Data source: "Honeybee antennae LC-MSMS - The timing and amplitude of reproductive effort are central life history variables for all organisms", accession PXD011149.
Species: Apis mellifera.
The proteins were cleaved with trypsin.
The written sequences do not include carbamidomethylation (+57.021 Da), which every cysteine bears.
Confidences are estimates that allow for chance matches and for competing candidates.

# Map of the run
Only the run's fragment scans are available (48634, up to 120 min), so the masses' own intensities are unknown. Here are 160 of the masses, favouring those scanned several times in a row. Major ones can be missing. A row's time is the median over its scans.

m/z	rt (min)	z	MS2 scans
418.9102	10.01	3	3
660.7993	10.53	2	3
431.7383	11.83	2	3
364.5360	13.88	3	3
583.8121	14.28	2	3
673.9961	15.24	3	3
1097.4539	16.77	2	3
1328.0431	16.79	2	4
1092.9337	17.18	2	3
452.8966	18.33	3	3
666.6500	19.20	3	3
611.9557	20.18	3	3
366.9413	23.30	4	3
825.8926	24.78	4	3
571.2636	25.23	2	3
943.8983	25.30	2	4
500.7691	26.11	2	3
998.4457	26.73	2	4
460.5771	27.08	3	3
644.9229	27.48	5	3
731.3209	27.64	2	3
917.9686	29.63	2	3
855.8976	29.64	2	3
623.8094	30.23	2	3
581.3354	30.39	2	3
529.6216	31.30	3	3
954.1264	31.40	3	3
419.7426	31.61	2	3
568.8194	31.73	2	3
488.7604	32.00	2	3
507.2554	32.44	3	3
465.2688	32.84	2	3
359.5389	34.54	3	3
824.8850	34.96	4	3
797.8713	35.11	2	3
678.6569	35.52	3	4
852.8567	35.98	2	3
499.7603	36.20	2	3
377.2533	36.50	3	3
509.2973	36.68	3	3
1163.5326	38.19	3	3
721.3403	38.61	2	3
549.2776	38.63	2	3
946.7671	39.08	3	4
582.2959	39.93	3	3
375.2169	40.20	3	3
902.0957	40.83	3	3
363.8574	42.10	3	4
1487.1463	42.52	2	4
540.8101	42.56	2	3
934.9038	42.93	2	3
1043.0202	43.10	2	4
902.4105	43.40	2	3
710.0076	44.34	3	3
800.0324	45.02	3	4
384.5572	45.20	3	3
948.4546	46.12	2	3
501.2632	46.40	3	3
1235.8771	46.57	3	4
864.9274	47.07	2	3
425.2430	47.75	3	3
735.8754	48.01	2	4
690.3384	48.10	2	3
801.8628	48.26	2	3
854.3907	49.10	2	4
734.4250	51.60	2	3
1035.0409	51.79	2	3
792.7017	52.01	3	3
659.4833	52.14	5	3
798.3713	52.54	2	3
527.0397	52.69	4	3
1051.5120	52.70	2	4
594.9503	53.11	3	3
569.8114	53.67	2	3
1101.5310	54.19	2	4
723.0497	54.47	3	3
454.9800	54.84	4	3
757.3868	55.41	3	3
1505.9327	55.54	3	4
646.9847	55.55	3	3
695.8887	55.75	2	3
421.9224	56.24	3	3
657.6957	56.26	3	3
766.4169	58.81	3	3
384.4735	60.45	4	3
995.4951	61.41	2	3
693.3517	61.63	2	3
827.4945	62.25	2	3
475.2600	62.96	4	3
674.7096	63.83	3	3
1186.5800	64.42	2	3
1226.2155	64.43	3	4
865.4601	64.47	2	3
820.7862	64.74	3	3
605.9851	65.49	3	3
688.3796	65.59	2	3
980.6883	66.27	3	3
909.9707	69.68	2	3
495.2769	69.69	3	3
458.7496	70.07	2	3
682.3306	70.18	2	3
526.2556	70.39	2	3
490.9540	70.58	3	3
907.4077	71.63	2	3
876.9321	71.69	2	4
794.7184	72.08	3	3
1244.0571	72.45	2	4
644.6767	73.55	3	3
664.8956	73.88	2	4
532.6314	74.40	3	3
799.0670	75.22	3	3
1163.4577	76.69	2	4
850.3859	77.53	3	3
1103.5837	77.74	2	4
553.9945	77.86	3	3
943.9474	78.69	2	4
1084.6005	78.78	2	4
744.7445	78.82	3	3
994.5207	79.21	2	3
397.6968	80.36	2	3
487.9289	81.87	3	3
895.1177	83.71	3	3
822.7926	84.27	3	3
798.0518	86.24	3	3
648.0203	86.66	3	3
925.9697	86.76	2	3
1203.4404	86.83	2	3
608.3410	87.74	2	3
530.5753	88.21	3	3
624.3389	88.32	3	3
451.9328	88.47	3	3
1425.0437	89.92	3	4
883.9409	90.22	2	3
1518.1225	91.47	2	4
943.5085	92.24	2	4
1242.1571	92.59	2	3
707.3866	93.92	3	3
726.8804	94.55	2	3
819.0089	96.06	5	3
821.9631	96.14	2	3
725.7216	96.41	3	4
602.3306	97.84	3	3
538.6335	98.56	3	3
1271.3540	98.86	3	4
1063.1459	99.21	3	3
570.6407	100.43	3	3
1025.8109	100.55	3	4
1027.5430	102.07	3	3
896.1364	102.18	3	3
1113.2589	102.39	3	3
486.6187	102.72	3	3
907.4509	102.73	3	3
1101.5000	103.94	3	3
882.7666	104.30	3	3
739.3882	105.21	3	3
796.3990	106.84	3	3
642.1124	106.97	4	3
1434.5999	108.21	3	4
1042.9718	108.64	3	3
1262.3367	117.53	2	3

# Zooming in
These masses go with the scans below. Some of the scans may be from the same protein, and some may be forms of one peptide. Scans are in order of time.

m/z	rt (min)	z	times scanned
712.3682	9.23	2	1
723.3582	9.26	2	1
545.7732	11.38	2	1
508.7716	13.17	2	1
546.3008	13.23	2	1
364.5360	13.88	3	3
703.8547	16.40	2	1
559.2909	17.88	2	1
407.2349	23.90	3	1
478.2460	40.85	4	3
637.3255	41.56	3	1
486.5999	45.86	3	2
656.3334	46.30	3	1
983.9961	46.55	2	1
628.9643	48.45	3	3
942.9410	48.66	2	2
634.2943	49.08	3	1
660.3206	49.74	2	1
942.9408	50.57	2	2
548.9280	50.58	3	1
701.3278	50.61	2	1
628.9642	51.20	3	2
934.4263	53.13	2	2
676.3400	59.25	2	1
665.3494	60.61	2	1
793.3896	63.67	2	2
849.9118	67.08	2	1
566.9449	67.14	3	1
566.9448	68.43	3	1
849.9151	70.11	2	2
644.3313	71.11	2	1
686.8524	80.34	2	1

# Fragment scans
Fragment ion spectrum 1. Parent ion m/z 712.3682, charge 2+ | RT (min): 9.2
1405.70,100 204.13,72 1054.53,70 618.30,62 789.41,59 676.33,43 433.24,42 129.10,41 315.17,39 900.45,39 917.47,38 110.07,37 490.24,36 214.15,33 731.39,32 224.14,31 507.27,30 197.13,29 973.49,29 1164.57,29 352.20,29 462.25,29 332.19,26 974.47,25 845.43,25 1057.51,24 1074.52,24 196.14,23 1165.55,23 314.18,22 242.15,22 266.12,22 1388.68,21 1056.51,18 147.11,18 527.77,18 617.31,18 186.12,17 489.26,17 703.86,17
Suggested sequence: QLQHQLNETQGK (99%)
Peak annotations: y(1) = 147.11, y(2) = 204.13, y(3) = 332.19, y(4) = 433.24, y(6) = 676.33, y(7) = 789.41, y(8) = 917.47, y(9) = 1054.53, y(9)^2 = 527.77, b(2) = 242.15, b(4) = 507.27, y(1)-H2O = 129.10, y(2)-H2O = 186.12, y(3)-H2O = 314.18, y(3)-NH3 = 315.17, y(8)-NH3 = 900.45, y(10)-H2O = 1164.57, y(10)-NH3 = 1165.55, b(2)-H2O = 224.14, b(3)-H2O = 352.20, b(4)-H2O = 489.26, b(4)-NH3 = 490.24, b(5)-H2O = 617.31, b(5)-NH3 = 618.30, b(6)-NH3 = 731.39, b(7)-NH3 = 845.43, b(8)-H2O = 973.49, b(8)-NH3 = 974.47, a(2) = 214.15, precursor-NH3^2 = 703.86, int. QH = 266.12, imm(H) = 110.07

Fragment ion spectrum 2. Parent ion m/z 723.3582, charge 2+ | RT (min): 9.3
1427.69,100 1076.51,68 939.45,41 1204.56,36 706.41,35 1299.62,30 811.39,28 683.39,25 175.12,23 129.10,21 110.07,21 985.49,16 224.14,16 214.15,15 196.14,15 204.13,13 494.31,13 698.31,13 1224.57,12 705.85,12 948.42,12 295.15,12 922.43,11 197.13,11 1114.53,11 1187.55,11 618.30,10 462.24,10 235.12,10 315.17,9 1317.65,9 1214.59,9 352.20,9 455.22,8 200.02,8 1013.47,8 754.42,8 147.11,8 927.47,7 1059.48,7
Against scan 1, this peptide measures about 21.98 Da heavier. The peaks in common include scan 1's y(1) and y(2). Shifted by that mass: scan 1's y(6) to 698.31, y(7) to 811.39, y(8) to 939.45, y(9) to 1076.51.
Suggested sequence: QLQHQLNETQGK with a sodium ion in place of a proton (+21.982 Da) (unlocalised) (90%)
Peak annotations: y(1) = 147.11, y(2) = 204.13, y(6) = 698.31, y(7) = 811.39, y(8) = 939.45, y(9) = 1076.51, y(10) = 1204.56, y(11) = 1317.65, b(8) = 1013.47, b(9) = 1114.53, y(1)-H2O = 129.10, y(3)-NH3 = 315.17, y(8)-NH3 = 922.43, y(9)-NH3 = 1059.48, y(10)-NH3 = 1187.55, b(2)-H2O = 224.14, b(3)-H2O = 352.20, b(5)-NH3 = 618.30, b(10)-H2O = 1224.57, a(2) = 214.15, a(8) = 985.49, imm(H) = 110.07

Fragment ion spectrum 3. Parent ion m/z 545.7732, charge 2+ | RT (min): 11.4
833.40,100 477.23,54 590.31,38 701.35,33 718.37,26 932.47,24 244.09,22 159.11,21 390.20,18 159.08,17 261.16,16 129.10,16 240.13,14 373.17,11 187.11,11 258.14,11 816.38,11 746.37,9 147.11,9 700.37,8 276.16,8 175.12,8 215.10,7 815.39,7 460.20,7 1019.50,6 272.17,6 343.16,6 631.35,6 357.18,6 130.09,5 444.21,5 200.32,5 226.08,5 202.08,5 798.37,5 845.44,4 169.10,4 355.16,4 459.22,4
Suggested sequence: ASVDQLSNEK (99%)
Peak annotations: y(1) = 147.11, y(2) = 276.16, y(3) = 390.20, y(4) = 477.23, y(5) = 590.31, y(6) = 718.37, y(7) = 833.40, y(8) = 932.47, y(9) = 1019.50, b(2) = 159.08, b(3) = 258.14, b(4) = 373.17, b(7) = 701.35, b(8) = 815.39, y(1)-H2O = 129.10, y(1)-NH3 = 130.09, y(4)-H2O = 459.22, y(4)-NH3 = 460.20, y(6)-H2O = 700.37, y(7)-NH3 = 816.38, b(3)-H2O = 240.13, b(4)-H2O = 355.16, b(8)-NH3 = 798.37, int. SV-CO = 159.11, int. SV-H2O = 169.10, int. SV = 187.11, int. SN = 202.08, int. VD = 215.10, int. DQ = 244.09, int. VDQ = 343.16, int. DQL = 357.18, int. DQLS = 444.21

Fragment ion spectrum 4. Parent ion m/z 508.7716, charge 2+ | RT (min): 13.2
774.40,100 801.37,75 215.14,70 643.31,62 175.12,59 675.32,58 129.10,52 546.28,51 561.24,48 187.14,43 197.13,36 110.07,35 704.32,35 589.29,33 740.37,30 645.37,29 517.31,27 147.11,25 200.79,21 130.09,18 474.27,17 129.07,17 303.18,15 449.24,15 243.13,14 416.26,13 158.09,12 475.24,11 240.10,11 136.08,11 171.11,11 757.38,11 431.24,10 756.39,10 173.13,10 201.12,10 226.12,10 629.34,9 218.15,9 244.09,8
Suggested sequence: ELEQTIQR (95%)
Peak annotations: y(1) = 175.12, y(2) = 303.18, y(3) = 416.26, y(4) = 517.31, y(5) = 645.37, b(2) = 243.13, y(1)-NH3 = 158.09, a(2) = 215.14

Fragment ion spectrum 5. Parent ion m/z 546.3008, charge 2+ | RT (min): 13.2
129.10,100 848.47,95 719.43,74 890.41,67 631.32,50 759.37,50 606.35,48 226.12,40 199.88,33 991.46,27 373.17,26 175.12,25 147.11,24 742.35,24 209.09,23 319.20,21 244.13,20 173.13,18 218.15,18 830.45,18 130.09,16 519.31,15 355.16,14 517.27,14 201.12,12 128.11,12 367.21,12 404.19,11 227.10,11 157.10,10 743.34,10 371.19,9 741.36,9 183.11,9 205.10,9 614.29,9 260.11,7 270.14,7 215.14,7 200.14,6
Suggested sequence: DKELSSLTAK (99%)
Peak annotations: y(1) = 147.11, y(2) = 218.15, y(3) = 319.20, y(5) = 519.31, y(6) = 606.35, y(7) = 719.43, y(8) = 848.47, b(2) = 244.13, b(3) = 373.17, y(1)-H2O = 129.10, y(1)-NH3 = 130.09, y(2)-H2O = 200.14, y(2)-NH3 = 201.12, y(8)-H2O = 830.45, b(2)-H2O = 226.12, b(2)-NH3 = 227.10, b(3)-H2O = 355.16, int. LT = 215.14

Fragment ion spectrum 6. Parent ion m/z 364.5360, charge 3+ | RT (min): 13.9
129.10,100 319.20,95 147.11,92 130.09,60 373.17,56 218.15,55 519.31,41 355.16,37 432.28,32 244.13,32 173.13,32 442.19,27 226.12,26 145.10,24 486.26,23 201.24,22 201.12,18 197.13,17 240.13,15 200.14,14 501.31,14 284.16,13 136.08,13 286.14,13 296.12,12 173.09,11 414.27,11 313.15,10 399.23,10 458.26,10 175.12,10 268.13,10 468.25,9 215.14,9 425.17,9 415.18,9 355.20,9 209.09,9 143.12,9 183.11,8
Same neutral mass as scan 5, in a different charge state. Recurring here: scan 5's b(2), b(3), y(1), y(2), y(3) and y(5).
Suggested sequence: DKELSSLTAK (99%)
Peak annotations: y(1) = 147.11, y(2) = 218.15, y(3) = 319.20, y(4) = 432.28, y(5) = 519.31, b(2) = 244.13, b(3) = 373.17, b(4) = 486.26, y(1)-H2O = 129.10, y(1)-NH3 = 130.09, y(2)-H2O = 200.14, y(2)-NH3 = 201.12, y(4)-H2O = 414.27, y(5)-H2O = 501.31, b(2)-H2O = 226.12, b(3)-H2O = 355.16, b(4)-H2O = 468.25, a(4) = 458.26, int. TA-CO = 145.10, int. TA = 173.09, int. LT-H2O = 197.13, int. LT = 215.14

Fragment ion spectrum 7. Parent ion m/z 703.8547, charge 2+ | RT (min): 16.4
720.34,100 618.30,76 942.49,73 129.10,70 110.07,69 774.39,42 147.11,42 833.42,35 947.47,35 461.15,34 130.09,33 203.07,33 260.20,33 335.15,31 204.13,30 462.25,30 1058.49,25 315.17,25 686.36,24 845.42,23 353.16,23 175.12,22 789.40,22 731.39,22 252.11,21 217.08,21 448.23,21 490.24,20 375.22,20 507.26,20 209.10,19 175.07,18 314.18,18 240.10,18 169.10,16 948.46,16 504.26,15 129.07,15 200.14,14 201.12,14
Against scan 1, the neutral mass is about 17.03 Da lighter. Shared peaks include scan 1's y(1), y(2) and y(7). Shifted by that mass: scan 1's b(4) to 490.24.
Suggested sequence: (-17.03)-QLQHQLNETQGK (99%)
Peak annotations: y(1) = 147.11, y(2) = 204.13, y(7) = 789.40, b(4) = 490.24, b(5) = 618.30, b(6) = 731.39, b(7) = 845.42, y(1)-H2O = 129.10, y(1)-NH3 = 130.09, y(3)-NH3 = 315.17, b(9)-NH3 = 1058.49, a(4) = 462.25, int. LQHQ = 507.26, imm(H) = 110.07

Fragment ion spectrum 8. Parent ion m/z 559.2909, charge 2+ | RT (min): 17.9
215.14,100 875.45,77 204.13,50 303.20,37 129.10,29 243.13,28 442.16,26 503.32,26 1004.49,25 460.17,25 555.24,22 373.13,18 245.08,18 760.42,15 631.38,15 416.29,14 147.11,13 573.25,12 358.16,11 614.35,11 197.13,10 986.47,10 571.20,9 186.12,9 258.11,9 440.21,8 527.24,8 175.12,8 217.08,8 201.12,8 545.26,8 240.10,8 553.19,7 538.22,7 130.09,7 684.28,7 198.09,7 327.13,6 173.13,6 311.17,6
Suggested sequence: LEDEQSLVGK (99%)
Peak annotations: y(1) = 147.11, y(2) = 204.13, y(3) = 303.20, y(4) = 416.29, y(5) = 503.32, y(6) = 631.38, y(7) = 760.42, y(8) = 875.45, y(9) = 1004.49, b(2) = 243.13, b(3) = 358.16, y(1)-H2O = 129.10, y(1)-NH3 = 130.09, y(2)-H2O = 186.12, y(6)-NH3 = 614.35, b(6)-H2O = 684.28, a(2) = 215.14, int. SL-CO = 173.13, int. SL = 201.12, int. ED-CO = 217.08, int. EQ-H2O = 240.10, int. ED = 245.08, int. EQ = 258.11, int. DEQ = 373.13, int. DEQS = 460.17

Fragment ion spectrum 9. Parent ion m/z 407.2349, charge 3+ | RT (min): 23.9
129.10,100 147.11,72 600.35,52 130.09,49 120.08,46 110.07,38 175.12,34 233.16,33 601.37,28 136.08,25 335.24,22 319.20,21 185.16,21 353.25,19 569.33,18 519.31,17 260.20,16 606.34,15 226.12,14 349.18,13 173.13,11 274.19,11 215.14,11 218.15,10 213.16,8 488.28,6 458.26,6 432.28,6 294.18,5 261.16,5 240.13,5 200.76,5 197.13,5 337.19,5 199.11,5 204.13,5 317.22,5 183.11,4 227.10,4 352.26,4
Against scan 5, the neutral mass is about 128.10 Da heavier. Recurring here: scan 5's y(1), y(2), y(3), y(5) and y(6).
Suggested sequence: KDKELSSLTAK (99%)
Peak annotations: y(1) = 147.11, y(2) = 218.15, y(3) = 319.20, y(4) = 432.28, y(5) = 519.31, y(6) = 606.34, y(1)-H2O = 129.10, y(1)-NH3 = 130.09, b(2)-H2O = 226.12, b(2)-NH3 = 227.10, int. KELS = 458.26

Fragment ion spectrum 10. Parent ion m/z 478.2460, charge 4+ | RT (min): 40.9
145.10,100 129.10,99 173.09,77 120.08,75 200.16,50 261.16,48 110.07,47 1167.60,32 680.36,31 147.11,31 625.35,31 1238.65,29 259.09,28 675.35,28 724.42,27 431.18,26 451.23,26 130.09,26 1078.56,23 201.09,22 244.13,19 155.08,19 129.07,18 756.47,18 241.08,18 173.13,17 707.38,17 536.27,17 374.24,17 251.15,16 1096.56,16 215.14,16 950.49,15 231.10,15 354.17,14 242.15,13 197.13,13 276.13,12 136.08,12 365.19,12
Suggested sequence: TAEELQAAEDKVNHLNK (99%)
Peak annotations: y(1) = 147.11, y(2) = 261.16, y(3) = 374.24, y(5) = 625.35, y(6) = 724.42, y(9) = 1096.56, y(10) = 1167.60, y(11) = 1238.65, b(2) = 173.09, b(4) = 431.18, y(1)-H2O = 129.10, y(1)-NH3 = 130.09, y(2)-NH3 = 244.13, y(6)-NH3 = 707.38, y(8)-NH3 = 950.49, y(9)-H2O = 1078.56, y(12)-NH3^2 = 675.35, b(2)-H2O = 155.08, a(2) = 145.10, int. AE = 201.09, int. EE-CO = 231.10, int. EE-H2O = 241.08, int. LQ = 242.15, int. HL = 251.15, int. EE = 259.09, int. NHL = 365.19, imm(H) = 110.07

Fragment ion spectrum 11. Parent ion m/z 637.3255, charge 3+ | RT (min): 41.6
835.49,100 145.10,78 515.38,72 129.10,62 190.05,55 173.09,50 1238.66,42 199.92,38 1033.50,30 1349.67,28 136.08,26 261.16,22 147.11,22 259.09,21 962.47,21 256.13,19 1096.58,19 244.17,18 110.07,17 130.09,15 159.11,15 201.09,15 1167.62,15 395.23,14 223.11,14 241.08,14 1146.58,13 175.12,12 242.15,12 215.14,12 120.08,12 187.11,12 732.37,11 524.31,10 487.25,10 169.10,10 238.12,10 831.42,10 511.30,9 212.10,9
Same neutral mass as scan 10, at another charge. Shared peaks include that scan's b(2), y(1), y(2), y(10) and y(11).
Suggested sequence: TAEELQAAEDKVNHLNK (90%)
Peak annotations: y(1) = 147.11, y(2) = 261.16, y(4) = 511.30, y(9) = 1096.58, y(10) = 1167.62, y(11) = 1238.66, b(2) = 173.09, y(1)-H2O = 129.10, y(1)-NH3 = 130.09, y(7)-NH3 = 835.49, y(12)-NH3 = 1349.67, a(2) = 145.10, int. AE = 201.09, int. EE-H2O = 241.08, int. LQ = 242.15, int. EE = 259.09, imm(H) = 110.07

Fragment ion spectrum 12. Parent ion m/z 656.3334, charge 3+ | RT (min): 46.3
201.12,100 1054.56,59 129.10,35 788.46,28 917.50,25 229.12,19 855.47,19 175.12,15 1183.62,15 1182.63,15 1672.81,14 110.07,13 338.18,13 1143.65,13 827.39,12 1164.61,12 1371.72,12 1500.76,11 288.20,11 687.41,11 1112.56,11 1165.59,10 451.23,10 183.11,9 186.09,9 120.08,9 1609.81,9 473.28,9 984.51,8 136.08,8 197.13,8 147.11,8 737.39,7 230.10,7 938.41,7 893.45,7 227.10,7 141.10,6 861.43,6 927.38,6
Suggested sequence: DLEEANIQHETTLANLR (99%)
Peak annotations: y(1) = 175.12, y(2) = 288.20, y(4) = 473.28, y(6) = 687.41, y(7) = 788.46, y(8) = 917.50, y(9) = 1054.56, y(10) = 1182.63, y(14) = 1609.81, b(2) = 229.12, y(10)-H2O = 1164.61, y(10)-NH3 = 1165.59, y(15)-NH3^2 = 861.43, a(2) = 201.12, int. AN = 186.09, imm(H) = 110.07

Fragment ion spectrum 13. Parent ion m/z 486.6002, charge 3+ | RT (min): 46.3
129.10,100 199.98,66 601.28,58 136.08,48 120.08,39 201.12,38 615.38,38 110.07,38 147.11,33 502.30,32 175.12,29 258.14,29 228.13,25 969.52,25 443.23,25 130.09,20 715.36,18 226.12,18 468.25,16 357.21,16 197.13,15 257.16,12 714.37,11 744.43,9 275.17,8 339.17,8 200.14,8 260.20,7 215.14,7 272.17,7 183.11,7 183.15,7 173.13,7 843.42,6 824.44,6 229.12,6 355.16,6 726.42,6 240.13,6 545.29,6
Suggested sequence: KDIEDLELNLQK (99%)
Peak annotations: y(1) = 147.11, y(2) = 275.17, y(4) = 502.30, y(5) = 615.38, y(6) = 744.43, b(3) = 357.21, b(5) = 601.28, b(6) = 714.37, b(7) = 843.42, y(1)-H2O = 129.10, y(1)-NH3 = 130.09, y(2)-H2O = 257.16, y(2)-NH3 = 258.14, y(6)-H2O = 726.42, b(2)-H2O = 226.12, b(4)-H2O = 468.25

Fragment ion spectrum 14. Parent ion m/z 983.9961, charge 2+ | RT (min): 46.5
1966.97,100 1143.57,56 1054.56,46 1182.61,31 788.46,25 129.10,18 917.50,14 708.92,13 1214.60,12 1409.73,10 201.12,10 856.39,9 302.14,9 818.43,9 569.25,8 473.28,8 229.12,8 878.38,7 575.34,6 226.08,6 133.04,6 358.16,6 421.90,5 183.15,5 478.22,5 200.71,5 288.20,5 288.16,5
The same neutral mass as scan 12, at another charge and at about the same time. The peaks in common include that scan's b(2), y(2), y(4), y(7), y(8), y(9) and y(10).
Suggested sequence: DLEEANIQHETTLANLR (99%)
Peak annotations: y(2) = 288.20, y(4) = 473.28, y(7) = 788.46, y(8) = 917.50, y(9) = 1054.56, y(10) = 1182.61, y(12) = 1409.73, b(2) = 229.12, b(3) = 358.16, a(2) = 201.12

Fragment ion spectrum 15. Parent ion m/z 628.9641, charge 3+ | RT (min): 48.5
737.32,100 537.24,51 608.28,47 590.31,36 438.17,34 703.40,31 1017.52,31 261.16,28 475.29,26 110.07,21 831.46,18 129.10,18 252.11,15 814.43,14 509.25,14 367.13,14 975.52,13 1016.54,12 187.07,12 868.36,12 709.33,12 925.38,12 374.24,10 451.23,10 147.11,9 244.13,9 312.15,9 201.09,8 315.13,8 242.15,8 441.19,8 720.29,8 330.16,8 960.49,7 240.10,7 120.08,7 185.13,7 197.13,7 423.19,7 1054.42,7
Suggested sequence: HNDAVAEMGEQIDTLNK (99%)
Peak annotations: y(1) = 147.11, y(2) = 261.16, y(3) = 374.24, y(4) = 475.29, y(5) = 590.31, y(6) = 703.40, y(7) = 831.46, y(8) = 960.49, y(9) = 1017.52, b(2) = 252.11, b(3) = 367.13, b(4) = 438.17, b(5) = 537.24, b(6) = 608.28, b(7) = 737.32, b(8) = 868.36, b(9) = 925.38, b(10) = 1054.42, y(1)-H2O = 129.10, y(2)-NH3 = 244.13, y(7)-NH3 = 814.43, b(7)-NH3 = 720.29, a(5) = 509.25, a(7) = 709.33, int. DA = 187.07, int. AE = 201.09, int. QI = 242.15, int. IDT-H2O = 312.15, int. GEQ = 315.13, int. IDT = 330.16, imm(H) = 110.07

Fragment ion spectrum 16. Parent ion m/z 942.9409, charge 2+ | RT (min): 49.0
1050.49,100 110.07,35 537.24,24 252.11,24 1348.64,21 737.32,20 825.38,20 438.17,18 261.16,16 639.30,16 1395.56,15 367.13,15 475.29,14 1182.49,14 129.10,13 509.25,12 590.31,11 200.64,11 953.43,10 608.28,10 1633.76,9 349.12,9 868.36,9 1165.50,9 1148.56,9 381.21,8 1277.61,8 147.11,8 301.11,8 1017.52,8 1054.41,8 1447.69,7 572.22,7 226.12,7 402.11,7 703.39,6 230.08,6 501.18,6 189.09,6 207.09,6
Same neutral mass as scan 15, at another charge. Shared peaks include scan 15's b(8), b(10), y(1), y(2), y(4), y(5), y(6) and y(9).
Suggested sequence: HNDAVAEMGEQIDTLNK (99%)
Peak annotations: y(1) = 147.11, y(2) = 261.16, y(4) = 475.29, y(5) = 590.31, y(6) = 703.39, y(9) = 1017.52, y(10) = 1148.56, y(11) = 1277.61, y(11)^2 = 639.30, y(12) = 1348.64, y(13) = 1447.69, y(15) = 1633.76, b(2) = 252.11, b(3) = 367.13, b(4) = 438.17, b(5) = 537.24, b(6) = 608.28, b(7) = 737.32, b(8) = 868.36, b(10) = 1054.41, b(11) = 1182.49, y(1)-H2O = 129.10, b(3)-H2O = 349.12, int. ND = 230.08, int. NDA = 301.11, imm(H) = 110.07

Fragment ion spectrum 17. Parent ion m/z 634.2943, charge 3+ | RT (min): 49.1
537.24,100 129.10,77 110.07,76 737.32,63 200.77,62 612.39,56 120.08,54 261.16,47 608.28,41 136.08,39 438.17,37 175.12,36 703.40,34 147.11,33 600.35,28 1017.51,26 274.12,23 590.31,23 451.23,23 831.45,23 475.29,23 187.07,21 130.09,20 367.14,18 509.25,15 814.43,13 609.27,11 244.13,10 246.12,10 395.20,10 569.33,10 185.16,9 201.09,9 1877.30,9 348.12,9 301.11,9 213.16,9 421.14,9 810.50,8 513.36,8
Relative to scan 15, this peptide measures about 15.99 Da heavier. The peaks in common include that scan's b(7), y(1), y(2), y(4), y(5), y(6), y(7) and y(9).
Suggested sequence: HNDAVAEM(+15.99)GEQIDTLNK (99%)
Peak annotations: y(1) = 147.11, y(2) = 261.16, y(4) = 475.29, y(5) = 590.31, y(6) = 703.40, y(7) = 831.45, y(9) = 1017.51, b(3) = 367.14, b(4) = 438.17, b(5) = 537.24, b(6) = 608.28, b(7) = 737.32, y(1)-H2O = 129.10, y(1)-NH3 = 130.09, y(2)-NH3 = 244.13, y(7)-NH3 = 814.43, b(4)-NH3 = 421.14, a(5) = 509.25, int. DA = 187.07, int. AE = 201.09, int. NDA = 301.11, int. AEM(+15.99) = 348.12, imm(H) = 110.07

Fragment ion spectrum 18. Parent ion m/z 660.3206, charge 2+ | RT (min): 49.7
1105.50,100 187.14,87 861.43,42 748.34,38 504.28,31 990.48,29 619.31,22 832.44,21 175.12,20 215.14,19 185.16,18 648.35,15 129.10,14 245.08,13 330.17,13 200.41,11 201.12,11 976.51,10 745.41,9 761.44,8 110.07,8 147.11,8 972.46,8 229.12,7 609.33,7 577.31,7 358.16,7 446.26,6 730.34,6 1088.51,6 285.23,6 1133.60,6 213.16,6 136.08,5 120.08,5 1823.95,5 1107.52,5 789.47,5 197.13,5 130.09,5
Suggested sequence: TLDELEDSLER (99%)
Peak annotations: y(1) = 175.12, y(4) = 504.28, y(5) = 619.31, y(6) = 748.34, y(7) = 861.43, y(8) = 990.48, y(9) = 1105.50, b(2) = 215.14, b(3) = 330.17, y(6)-H2O = 730.34, y(8)-H2O = 972.46, b(2)-H2O = 197.13, a(2) = 187.14, int. SL = 201.12, int. LD = 229.12, int. DE = 245.08, int. LDE = 358.16

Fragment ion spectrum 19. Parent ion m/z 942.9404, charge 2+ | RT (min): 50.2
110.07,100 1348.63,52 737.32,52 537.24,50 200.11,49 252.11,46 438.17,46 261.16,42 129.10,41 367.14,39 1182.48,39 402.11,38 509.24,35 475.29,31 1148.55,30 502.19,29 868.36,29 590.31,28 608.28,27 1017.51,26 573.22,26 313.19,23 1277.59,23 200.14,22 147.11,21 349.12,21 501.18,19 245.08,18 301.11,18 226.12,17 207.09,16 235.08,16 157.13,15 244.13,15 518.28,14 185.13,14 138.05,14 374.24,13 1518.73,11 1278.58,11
The same precursor as scan 16. Shared peaks include scan 16's y(1), y(2), y(4), y(5), y(9), y(10), y(11) and y(12).
Suggested sequence: HNDAVAEMGEQIDTLNK (99%)
Peak annotations: y(1) = 147.11, y(2) = 261.16, y(3) = 374.24, y(4) = 475.29, y(5) = 590.31, y(9) = 1017.51, y(10) = 1148.55, y(11) = 1277.59, y(12) = 1348.63, y(14) = 1518.73, b(2) = 252.11, b(3) = 367.14, b(4) = 438.17, b(5) = 537.24, b(6) = 608.28, b(7) = 737.32, b(8) = 868.36, b(11) = 1182.48, y(1)-H2O = 129.10, y(2)-NH3 = 244.13, b(2)-NH3 = 235.08, b(3)-H2O = 349.12, a(5) = 509.24, int. NDA = 301.11, imm(H) = 110.07

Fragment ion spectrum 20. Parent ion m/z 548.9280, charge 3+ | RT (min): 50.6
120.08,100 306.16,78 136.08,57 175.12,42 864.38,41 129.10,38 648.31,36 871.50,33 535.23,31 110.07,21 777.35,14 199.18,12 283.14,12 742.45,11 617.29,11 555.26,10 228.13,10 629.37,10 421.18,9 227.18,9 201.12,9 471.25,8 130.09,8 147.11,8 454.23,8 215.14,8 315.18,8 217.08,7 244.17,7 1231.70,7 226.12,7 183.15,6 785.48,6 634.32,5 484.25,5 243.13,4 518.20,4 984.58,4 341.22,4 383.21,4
Suggested sequence: DKVQYFSELNDMR (98%)
Peak annotations: y(1) = 175.12, y(2) = 306.16, y(3) = 421.18, y(4) = 535.23, y(5) = 648.31, y(6) = 777.35, y(7) = 864.38, b(4) = 471.25, b(5) = 634.32, y(4)-NH3 = 518.20, b(2)-H2O = 226.12, b(4)-NH3 = 454.23, b(5)-NH3 = 617.29, int. EL-CO = 215.14, int. SE = 217.08, int. VQ = 228.13, int. EL = 243.13, imm(F) = 120.08, imm(Y) = 136.08

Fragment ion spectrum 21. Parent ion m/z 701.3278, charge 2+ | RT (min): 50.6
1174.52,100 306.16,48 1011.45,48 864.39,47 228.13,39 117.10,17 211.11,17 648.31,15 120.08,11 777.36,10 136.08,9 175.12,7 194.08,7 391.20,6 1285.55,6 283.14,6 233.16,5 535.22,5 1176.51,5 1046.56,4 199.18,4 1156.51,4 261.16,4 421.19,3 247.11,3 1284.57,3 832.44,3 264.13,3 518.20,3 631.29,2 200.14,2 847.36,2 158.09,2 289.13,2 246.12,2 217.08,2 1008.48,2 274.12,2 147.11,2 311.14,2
Compared with scan 20, this peptide measures about 243.12 Da lighter. The peaks in common include that scan's y(1), y(2), y(3), y(4), y(5), y(6) and y(7). Moved by the same mass: scan 20's b(4) to 228.13 (b(2) here), b(5) to 391.20 (b(3) here).
Suggested sequence: VQYFSELNDMR (99%)
Peak annotations: y(1) = 175.12, y(2) = 306.16, y(3) = 421.19, y(4) = 535.22, y(5) = 648.31, y(6) = 777.36, y(7) = 864.39, y(8) = 1011.45, y(9) = 1174.52, b(2) = 228.13, b(3) = 391.20, y(1)-NH3 = 158.09, y(2)-NH3 = 289.13, y(4)-NH3 = 518.20, y(5)-NH3 = 631.29, y(7)-NH3 = 847.36, y(9)-H2O = 1156.51, y(10)-H2O = 1284.57, y(10)-NH3 = 1285.55, b(2)-NH3 = 211.11, a(2) = 200.14, int. SE = 217.08, int. YF-CO = 283.14, int. YF = 311.14, imm(F) = 120.08, imm(Y) = 136.08

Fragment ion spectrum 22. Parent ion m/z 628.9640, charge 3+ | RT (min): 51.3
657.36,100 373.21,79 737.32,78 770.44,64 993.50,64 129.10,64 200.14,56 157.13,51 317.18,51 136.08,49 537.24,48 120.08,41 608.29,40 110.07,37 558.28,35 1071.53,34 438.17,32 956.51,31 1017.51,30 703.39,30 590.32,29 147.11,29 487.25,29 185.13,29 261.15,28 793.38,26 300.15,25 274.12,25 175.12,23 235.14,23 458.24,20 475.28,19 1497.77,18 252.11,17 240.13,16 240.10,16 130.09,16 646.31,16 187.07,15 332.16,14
The same precursor as scan 15, but 3 min later. Shared peaks include scan 15's b(5), b(7), y(1), y(2), y(4), y(5), y(6) and y(9).
Suggested sequence: HNDAVAEMGEQIDTLNK (99%)
Peak annotations: y(1) = 147.11, y(2) = 261.15, y(4) = 475.28, y(5) = 590.32, y(6) = 703.39, y(9) = 1017.51, b(2) = 252.11, b(4) = 438.17, b(5) = 537.24, b(7) = 737.32, y(1)-H2O = 129.10, y(1)-NH3 = 130.09, imm(H) = 110.07
Probably co-isolated: ALDWIVANPEK, charge 2, m/z 628.34; its peaks: b(2) = 185.13, b(3) = 300.15, y(3) = 373.21, y(4) = 487.25, y(5) = 558.28, y(6) = 657.36, y(7) = 770.44, y(8) = 956.51

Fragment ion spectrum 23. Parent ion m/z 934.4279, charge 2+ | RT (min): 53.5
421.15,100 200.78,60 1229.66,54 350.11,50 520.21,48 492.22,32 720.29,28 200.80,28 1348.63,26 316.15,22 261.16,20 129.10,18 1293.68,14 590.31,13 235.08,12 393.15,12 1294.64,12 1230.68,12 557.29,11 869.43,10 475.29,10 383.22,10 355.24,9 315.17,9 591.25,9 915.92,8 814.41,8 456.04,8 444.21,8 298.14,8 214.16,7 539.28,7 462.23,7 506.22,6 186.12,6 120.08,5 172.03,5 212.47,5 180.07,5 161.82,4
Against scan 19, the neutral mass is about 17.02 Da lighter. Shared peaks include scan 19's y(2), y(4), y(5) and y(12). Shifted by that mass: scan 19's b(2) to 235.08, b(3) to 350.11, b(4) to 421.15, b(5) to 520.21, b(6) to 591.25.
Suggested sequence: HN(-17.03)DAVAEMGEQIDTLNK (75%)
Peak annotations: y(2) = 261.16, y(4) = 475.29, y(5) = 590.31, y(12) = 1348.63, b(2) = 235.08, b(3) = 350.11, b(4) = 421.15, b(5) = 520.21, b(6) = 591.25, b(7) = 720.29, y(1)-H2O = 129.10, a(4) = 393.15, a(5) = 492.22

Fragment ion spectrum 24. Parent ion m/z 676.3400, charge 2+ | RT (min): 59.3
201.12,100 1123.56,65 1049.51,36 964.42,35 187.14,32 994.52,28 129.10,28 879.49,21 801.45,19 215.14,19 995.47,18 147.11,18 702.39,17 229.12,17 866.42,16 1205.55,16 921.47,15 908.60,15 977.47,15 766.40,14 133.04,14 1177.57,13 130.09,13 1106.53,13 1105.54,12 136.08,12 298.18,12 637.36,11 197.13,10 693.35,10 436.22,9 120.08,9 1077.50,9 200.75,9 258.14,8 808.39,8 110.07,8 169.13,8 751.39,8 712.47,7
Suggested sequence: DIEDLELNLQK + a sodium ion in place of a proton (+21.982 Da) (site open) (90%)
Peak annotations: y(1) = 147.11, y(6) = 766.40, y(7) = 879.49, y(8) = 994.52, y(9) = 1123.56, b(2) = 229.12, b(8) = 964.42, b(9) = 1077.50, y(1)-H2O = 129.10, y(1)-NH3 = 130.09, y(2)-NH3 = 258.14, y(9)-H2O = 1105.54, y(9)-NH3 = 1106.53, a(2) = 201.12, a(9) = 1049.51

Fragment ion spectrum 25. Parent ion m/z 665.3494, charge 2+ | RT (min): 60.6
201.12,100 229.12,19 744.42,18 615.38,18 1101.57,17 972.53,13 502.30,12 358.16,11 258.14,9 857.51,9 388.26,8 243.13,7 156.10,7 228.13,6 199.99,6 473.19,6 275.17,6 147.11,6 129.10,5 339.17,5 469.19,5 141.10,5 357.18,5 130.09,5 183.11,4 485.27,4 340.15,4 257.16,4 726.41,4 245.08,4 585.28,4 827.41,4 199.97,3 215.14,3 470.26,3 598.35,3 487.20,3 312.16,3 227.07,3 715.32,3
Compared with scan 24, the neutral mass is about 21.98 Da lighter. The peaks in common include that scan's b(2) and y(1). Shifted by that mass: scan 24's y(6) to 744.42, y(7) to 857.51, y(8) to 972.53, y(9) to 1101.57.
Suggested sequence: DIEDLELNLQK (99%)
Peak annotations: y(1) = 147.11, y(2) = 275.17, y(3) = 388.26, y(4) = 502.30, y(5) = 615.38, y(6) = 744.42, y(7) = 857.51, y(8) = 972.53, y(9) = 1101.57, b(2) = 229.12, b(3) = 358.16, b(4) = 473.19, b(6) = 715.32, y(1)-H2O = 129.10, y(1)-NH3 = 130.09, y(2)-H2O = 257.16, y(2)-NH3 = 258.14, y(4)-NH3 = 485.27, y(5)-NH3 = 598.35, y(6)-H2O = 726.41, b(3)-H2O = 340.15, a(2) = 201.12, int. IE-CO = 215.14, int. ED-H2O = 227.07, int. LN = 228.13, int. IE = 243.13, int. ED = 245.08, int. ELN-H2O = 339.17, int. ELN = 357.18, int. LELN = 470.26, int. EDLE = 487.20

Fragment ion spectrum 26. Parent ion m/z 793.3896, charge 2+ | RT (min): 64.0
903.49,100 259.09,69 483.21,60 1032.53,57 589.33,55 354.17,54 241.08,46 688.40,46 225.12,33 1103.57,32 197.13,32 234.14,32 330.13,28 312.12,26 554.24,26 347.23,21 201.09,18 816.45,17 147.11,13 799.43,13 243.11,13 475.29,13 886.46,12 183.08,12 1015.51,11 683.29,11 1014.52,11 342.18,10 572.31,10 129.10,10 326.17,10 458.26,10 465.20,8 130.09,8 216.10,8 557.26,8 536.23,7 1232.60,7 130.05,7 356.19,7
Suggested sequence: (-17.03)-QLEEAESQVNQLSK (99%)
Peak annotations: y(1) = 147.11, y(2) = 234.14, y(3) = 347.23, y(4) = 475.29, y(5) = 589.33, y(6) = 688.40, y(7) = 816.45, y(8) = 903.49, y(9) = 1032.53, y(10) = 1103.57, b(2) = 225.12, b(3) = 354.17, b(4) = 483.21, b(5) = 554.24, b(6) = 683.29, y(1)-H2O = 129.10, y(1)-NH3 = 130.09, y(4)-NH3 = 458.26, y(5)-NH3 = 572.31, y(7)-NH3 = 799.43, y(8)-NH3 = 886.46, y(9)-H2O = 1014.52, y(9)-NH3 = 1015.51, b(4)-H2O = 465.20, b(5)-H2O = 536.23, a(2) = 197.13, a(3) = 326.17, int. EA-H2O = 183.08, int. EA = 201.09, int. SQ = 216.10, int. EE-H2O = 241.08, int. NQ = 243.11, int. EE = 259.09, int. EEA-H2O = 312.12, int. EEA = 330.13, int. QVN = 342.18, int. NQL = 356.19

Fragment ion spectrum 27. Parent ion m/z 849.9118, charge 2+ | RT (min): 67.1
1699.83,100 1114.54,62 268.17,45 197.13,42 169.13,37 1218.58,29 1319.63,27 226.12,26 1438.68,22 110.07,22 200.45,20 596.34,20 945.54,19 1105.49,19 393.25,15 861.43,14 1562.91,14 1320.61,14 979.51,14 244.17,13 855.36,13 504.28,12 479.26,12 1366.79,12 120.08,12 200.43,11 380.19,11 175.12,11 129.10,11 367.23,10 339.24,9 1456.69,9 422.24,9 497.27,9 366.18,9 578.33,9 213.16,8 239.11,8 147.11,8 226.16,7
Relative to scan 18, this peptide measures about 379.18 Da heavier. Recurring here: scan 18's y(1), y(4), y(7) and y(9).
Suggested sequence: LEHTLDELEDSLER (99%)
Peak annotations: y(1) = 175.12, y(4) = 504.28, y(7) = 861.43, y(9) = 1105.49, y(10) = 1218.58, y(11) = 1319.63, y(12) = 1456.69, b(3) = 380.19, y(12)-H2O = 1438.68, imm(H) = 110.07

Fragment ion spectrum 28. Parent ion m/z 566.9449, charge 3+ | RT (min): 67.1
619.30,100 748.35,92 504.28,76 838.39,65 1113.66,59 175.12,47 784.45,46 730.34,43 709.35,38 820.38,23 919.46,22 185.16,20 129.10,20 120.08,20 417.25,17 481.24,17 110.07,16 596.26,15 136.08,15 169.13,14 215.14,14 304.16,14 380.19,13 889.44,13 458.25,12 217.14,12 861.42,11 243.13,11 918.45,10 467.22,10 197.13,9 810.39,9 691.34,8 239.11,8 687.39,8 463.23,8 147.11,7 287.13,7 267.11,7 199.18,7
The same neutral mass as scan 27, at another charge and at about the same time. Shared peaks include scan 27's b(3), y(1), y(4) and y(7).
Suggested sequence: LEHTLDELEDSLER (99%)
Peak annotations: y(1) = 175.12, y(2) = 304.16, y(3) = 417.25, y(4) = 504.28, y(5) = 619.30, y(6) = 748.35, y(7) = 861.42, b(2) = 243.13, b(3) = 380.19, b(4) = 481.24, b(6) = 709.35, b(7) = 838.39, y(2)-NH3 = 287.13, y(6)-H2O = 730.34, b(4)-H2O = 463.23, b(6)-H2O = 691.34, b(7)-H2O = 820.38, a(2) = 215.14, a(7) = 810.39, int. HT = 239.11, int. EH = 267.11, int. HTLD = 467.22, imm(H) = 110.07

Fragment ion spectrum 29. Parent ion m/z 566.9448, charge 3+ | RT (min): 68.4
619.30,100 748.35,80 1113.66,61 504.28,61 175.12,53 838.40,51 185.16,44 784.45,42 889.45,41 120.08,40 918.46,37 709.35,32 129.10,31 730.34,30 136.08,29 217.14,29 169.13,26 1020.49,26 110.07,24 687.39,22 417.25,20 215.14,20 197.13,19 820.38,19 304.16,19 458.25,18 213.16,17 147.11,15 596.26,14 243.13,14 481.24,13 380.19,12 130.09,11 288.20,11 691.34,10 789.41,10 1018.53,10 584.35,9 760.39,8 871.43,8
Same precursor as scan 28. Shared peaks include scan 28's b(6), b(7), y(1), y(2), y(3), y(4), y(5) and y(6).
Suggested sequence: LEHTLDELEDSLER (99%)
Peak annotations: y(1) = 175.12, y(2) = 304.16, y(3) = 417.25, y(4) = 504.28, y(5) = 619.30, y(6) = 748.35, b(2) = 243.13, b(3) = 380.19, b(4) = 481.24, b(6) = 709.35, b(7) = 838.40, y(6)-H2O = 730.34, b(6)-H2O = 691.34, b(7)-H2O = 820.38, a(2) = 215.14, imm(H) = 110.07

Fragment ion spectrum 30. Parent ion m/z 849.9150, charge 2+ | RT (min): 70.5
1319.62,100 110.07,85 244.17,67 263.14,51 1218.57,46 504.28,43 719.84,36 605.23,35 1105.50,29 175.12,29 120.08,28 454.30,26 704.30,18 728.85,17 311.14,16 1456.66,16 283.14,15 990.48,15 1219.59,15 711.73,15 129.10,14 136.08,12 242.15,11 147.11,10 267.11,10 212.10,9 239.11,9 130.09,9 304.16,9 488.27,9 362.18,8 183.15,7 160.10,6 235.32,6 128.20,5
Same neutral mass as scan 28, in a different charge state, but 3 min later. The peaks in common include scan 28's y(1), y(2) and y(4).
Suggested sequence: LEHTLDELEDSLER (99%)
Peak annotations: y(1) = 175.12, y(2) = 304.16, y(4) = 504.28, y(8) = 990.48, y(9) = 1105.50, y(10) = 1218.57, y(11) = 1319.62, y(12)^2 = 728.85, y(12)-H2O^2 = 719.84, b(3)-H2O = 362.18, int. HT = 239.11, int. EH = 267.11, imm(H) = 110.07

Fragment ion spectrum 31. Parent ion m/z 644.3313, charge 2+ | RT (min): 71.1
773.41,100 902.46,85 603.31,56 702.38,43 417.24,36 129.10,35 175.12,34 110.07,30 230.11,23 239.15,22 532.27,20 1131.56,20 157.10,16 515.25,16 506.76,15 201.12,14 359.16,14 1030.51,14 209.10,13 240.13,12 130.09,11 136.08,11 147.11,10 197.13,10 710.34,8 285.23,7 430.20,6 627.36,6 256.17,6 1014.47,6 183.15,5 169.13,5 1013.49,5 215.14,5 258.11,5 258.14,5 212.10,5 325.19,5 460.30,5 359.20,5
Suggested sequence: (+43.01)-LTQEAVADLER (90%)
Peak annotations: y(1) = 175.12, y(3) = 417.24, y(4) = 532.27, y(5) = 603.31, y(6) = 702.38, y(7) = 773.41, y(8) = 902.46, y(9) = 1030.51, y(10) = 1131.56, b(1) = 157.10, b(2) = 258.14, b(4) = 515.25, y(9)-NH3 = 1013.49, y(9)-H2O^2 = 506.76, b(2)-H2O = 240.13, a(1) = 129.10, int. TQ-H2O = 212.10, int. TQ = 230.11, int. QE = 258.11, int. TQE = 359.16, int. TQEA = 430.20

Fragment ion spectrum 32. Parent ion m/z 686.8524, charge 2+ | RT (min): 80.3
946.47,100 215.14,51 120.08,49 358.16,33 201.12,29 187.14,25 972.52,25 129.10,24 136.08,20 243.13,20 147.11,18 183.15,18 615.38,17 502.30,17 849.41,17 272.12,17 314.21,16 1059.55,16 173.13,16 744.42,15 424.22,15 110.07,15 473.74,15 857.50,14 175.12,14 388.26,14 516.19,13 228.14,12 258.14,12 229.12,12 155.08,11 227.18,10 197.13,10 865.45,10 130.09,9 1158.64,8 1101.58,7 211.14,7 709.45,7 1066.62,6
Compared with scan 25, the neutral mass is about 43.01 Da heavier. Shared peaks include that scan's y(1), y(3), y(4), y(5), y(6), y(7), y(8) and y(9). Moved by the same mass: that scan's b(2) to 272.12, b(4) to 516.19.
Suggested sequence: (+43.01)-DIEDLELNLQK (85%)
Peak annotations: y(1) = 147.11, y(3) = 388.26, y(4) = 502.30, y(5) = 615.38, y(6) = 744.42, y(7) = 857.50, y(8) = 972.52, y(9) = 1101.58, b(2) = 272.12, b(4) = 516.19, y(1)-H2O = 129.10, y(1)-NH3 = 130.09, y(2)-NH3 = 258.14, int. IED = 358.16

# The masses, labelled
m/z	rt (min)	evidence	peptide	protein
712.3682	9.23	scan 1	QLQHQLNETQGK	Myosin heavy chain, muscle isoform X18 (A0A7M7MLV4)
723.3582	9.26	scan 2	QLQHQLNETQGK and a sodium ion in place of a proton (+21.982 Da), position not fixed by the fragments	Myosin heavy chain, muscle isoform X18 (A0A7M7MLV4)
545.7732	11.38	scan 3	ASVDQLSNEK	Myosin heavy chain, muscle isoform X18 (A0A7M7MLV4)
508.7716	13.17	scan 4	ELEQTIQR	Myosin heavy chain, muscle isoform X18 (A0A7M7MLV4)
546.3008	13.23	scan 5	DKELSSLTAK	Myosin heavy chain, muscle isoform X18 (A0A7M7MLV4)
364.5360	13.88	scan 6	DKELSSLTAK	Myosin heavy chain, muscle isoform X18 (A0A7M7MLV4)
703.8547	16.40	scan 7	(-17.03)-QLQHQLNETQGK	Myosin heavy chain, muscle isoform X18 (A0A7M7MLV4)
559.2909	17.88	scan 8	LEDEQSLVGK	Myosin heavy chain, muscle isoform X18 (A0A7M7MLV4)
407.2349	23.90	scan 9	KDKELSSLTAK	Myosin heavy chain, muscle isoform X18 (A0A7M7MLV4)
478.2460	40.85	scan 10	TAEELQAAEDKVNHLNK	Myosin heavy chain, muscle isoform X18 (A0A7M7MLV4)
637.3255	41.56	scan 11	TAEELQAAEDKVNHLNK	Myosin heavy chain, muscle isoform X18 (A0A7M7MLV4)
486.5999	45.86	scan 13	KDIEDLELNLQK	Myosin heavy chain, muscle isoform X18 (A0A7M7MLV4)
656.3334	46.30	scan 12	DLEEANIQHETTLANLR	Myosin heavy chain, muscle isoform X18 (A0A7M7MLV4)
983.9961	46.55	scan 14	DLEEANIQHETTLANLR	Myosin heavy chain, muscle isoform X18 (A0A7M7MLV4)
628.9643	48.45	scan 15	HNDAVAEMGEQIDTLNK	Myosin heavy chain, muscle isoform X18 (A0A7M7MLV4)
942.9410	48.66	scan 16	HNDAVAEMGEQIDTLNK	Myosin heavy chain, muscle isoform X18 (A0A7M7MLV4)
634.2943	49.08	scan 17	HNDAVAEM(+15.99)GEQIDTLNK	Myosin heavy chain, muscle isoform X18 (A0A7M7MLV4)
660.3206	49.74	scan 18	TLDELEDSLER	Myosin heavy chain, muscle isoform X18 (A0A7M7MLV4)
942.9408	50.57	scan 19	HNDAVAEMGEQIDTLNK	Myosin heavy chain, muscle isoform X18 (A0A7M7MLV4)
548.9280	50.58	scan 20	DKVQYFSELNDMR	Myosin heavy chain, muscle isoform X18 (A0A7M7MLV4)
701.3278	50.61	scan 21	VQYFSELNDMR	Myosin heavy chain, muscle isoform X18 (A0A7M7MLV4)
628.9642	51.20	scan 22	HNDAVAEMGEQIDTLNK	Myosin heavy chain, muscle isoform X18 (A0A7M7MLV4)
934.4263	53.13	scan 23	HN(-17.03)DAVAEMGEQIDTLNK (uncertain)	Myosin heavy chain, muscle isoform X18 (A0A7M7MLV4), if the peptide is right
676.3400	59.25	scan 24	DIEDLELNLQK with a sodium ion in place of a proton (+21.982 Da) (unlocalised)	Myosin heavy chain, muscle isoform X18 (A0A7M7MLV4)
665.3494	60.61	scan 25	DIEDLELNLQK	Myosin heavy chain, muscle isoform X18 (A0A7M7MLV4)
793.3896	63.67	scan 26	(-17.03)-QLEEAESQVNQLSK	Myosin heavy chain, muscle isoform X18 (A0A7M7MLV4)
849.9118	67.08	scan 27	LEHTLDELEDSLER	Myosin heavy chain, muscle isoform X18 (A0A7M7MLV4)
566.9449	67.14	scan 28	LEHTLDELEDSLER	Myosin heavy chain, muscle isoform X18 (A0A7M7MLV4)
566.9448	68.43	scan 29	LEHTLDELEDSLER	Myosin heavy chain, muscle isoform X18 (A0A7M7MLV4)
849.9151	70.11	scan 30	LEHTLDELEDSLER	Myosin heavy chain, muscle isoform X18 (A0A7M7MLV4)
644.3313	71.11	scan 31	(+43.01)-LTQEAVADLER	Myosin heavy chain, muscle isoform X18 (A0A7M7MLV4)
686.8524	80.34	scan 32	(+43.01)-DIEDLELNLQK	Myosin heavy chain, muscle isoform X18 (A0A7M7MLV4)

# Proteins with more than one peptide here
- Scans 1, 2, 3, 4, 5, 6, 7, 8, 9, 10, 11, 12, 13, 14, 15, 16, 17, 18, 19, 20, 21, 22, 24, 25, 26, 27, 28, 29, 30, 31 and 32: 17 peptides of Myosin heavy chain, muscle isoform X18 (LOC409843, A0A7M7MLV4). These scans cover residues 955-966, 1009-1025, 1030-1043, 1064-1074, 1078-1106, 1180-1196, 1199-1215, 1223-1245, 1254-1265 and 1293-1306 of its 1966 residues. Scan 23 may belong here too.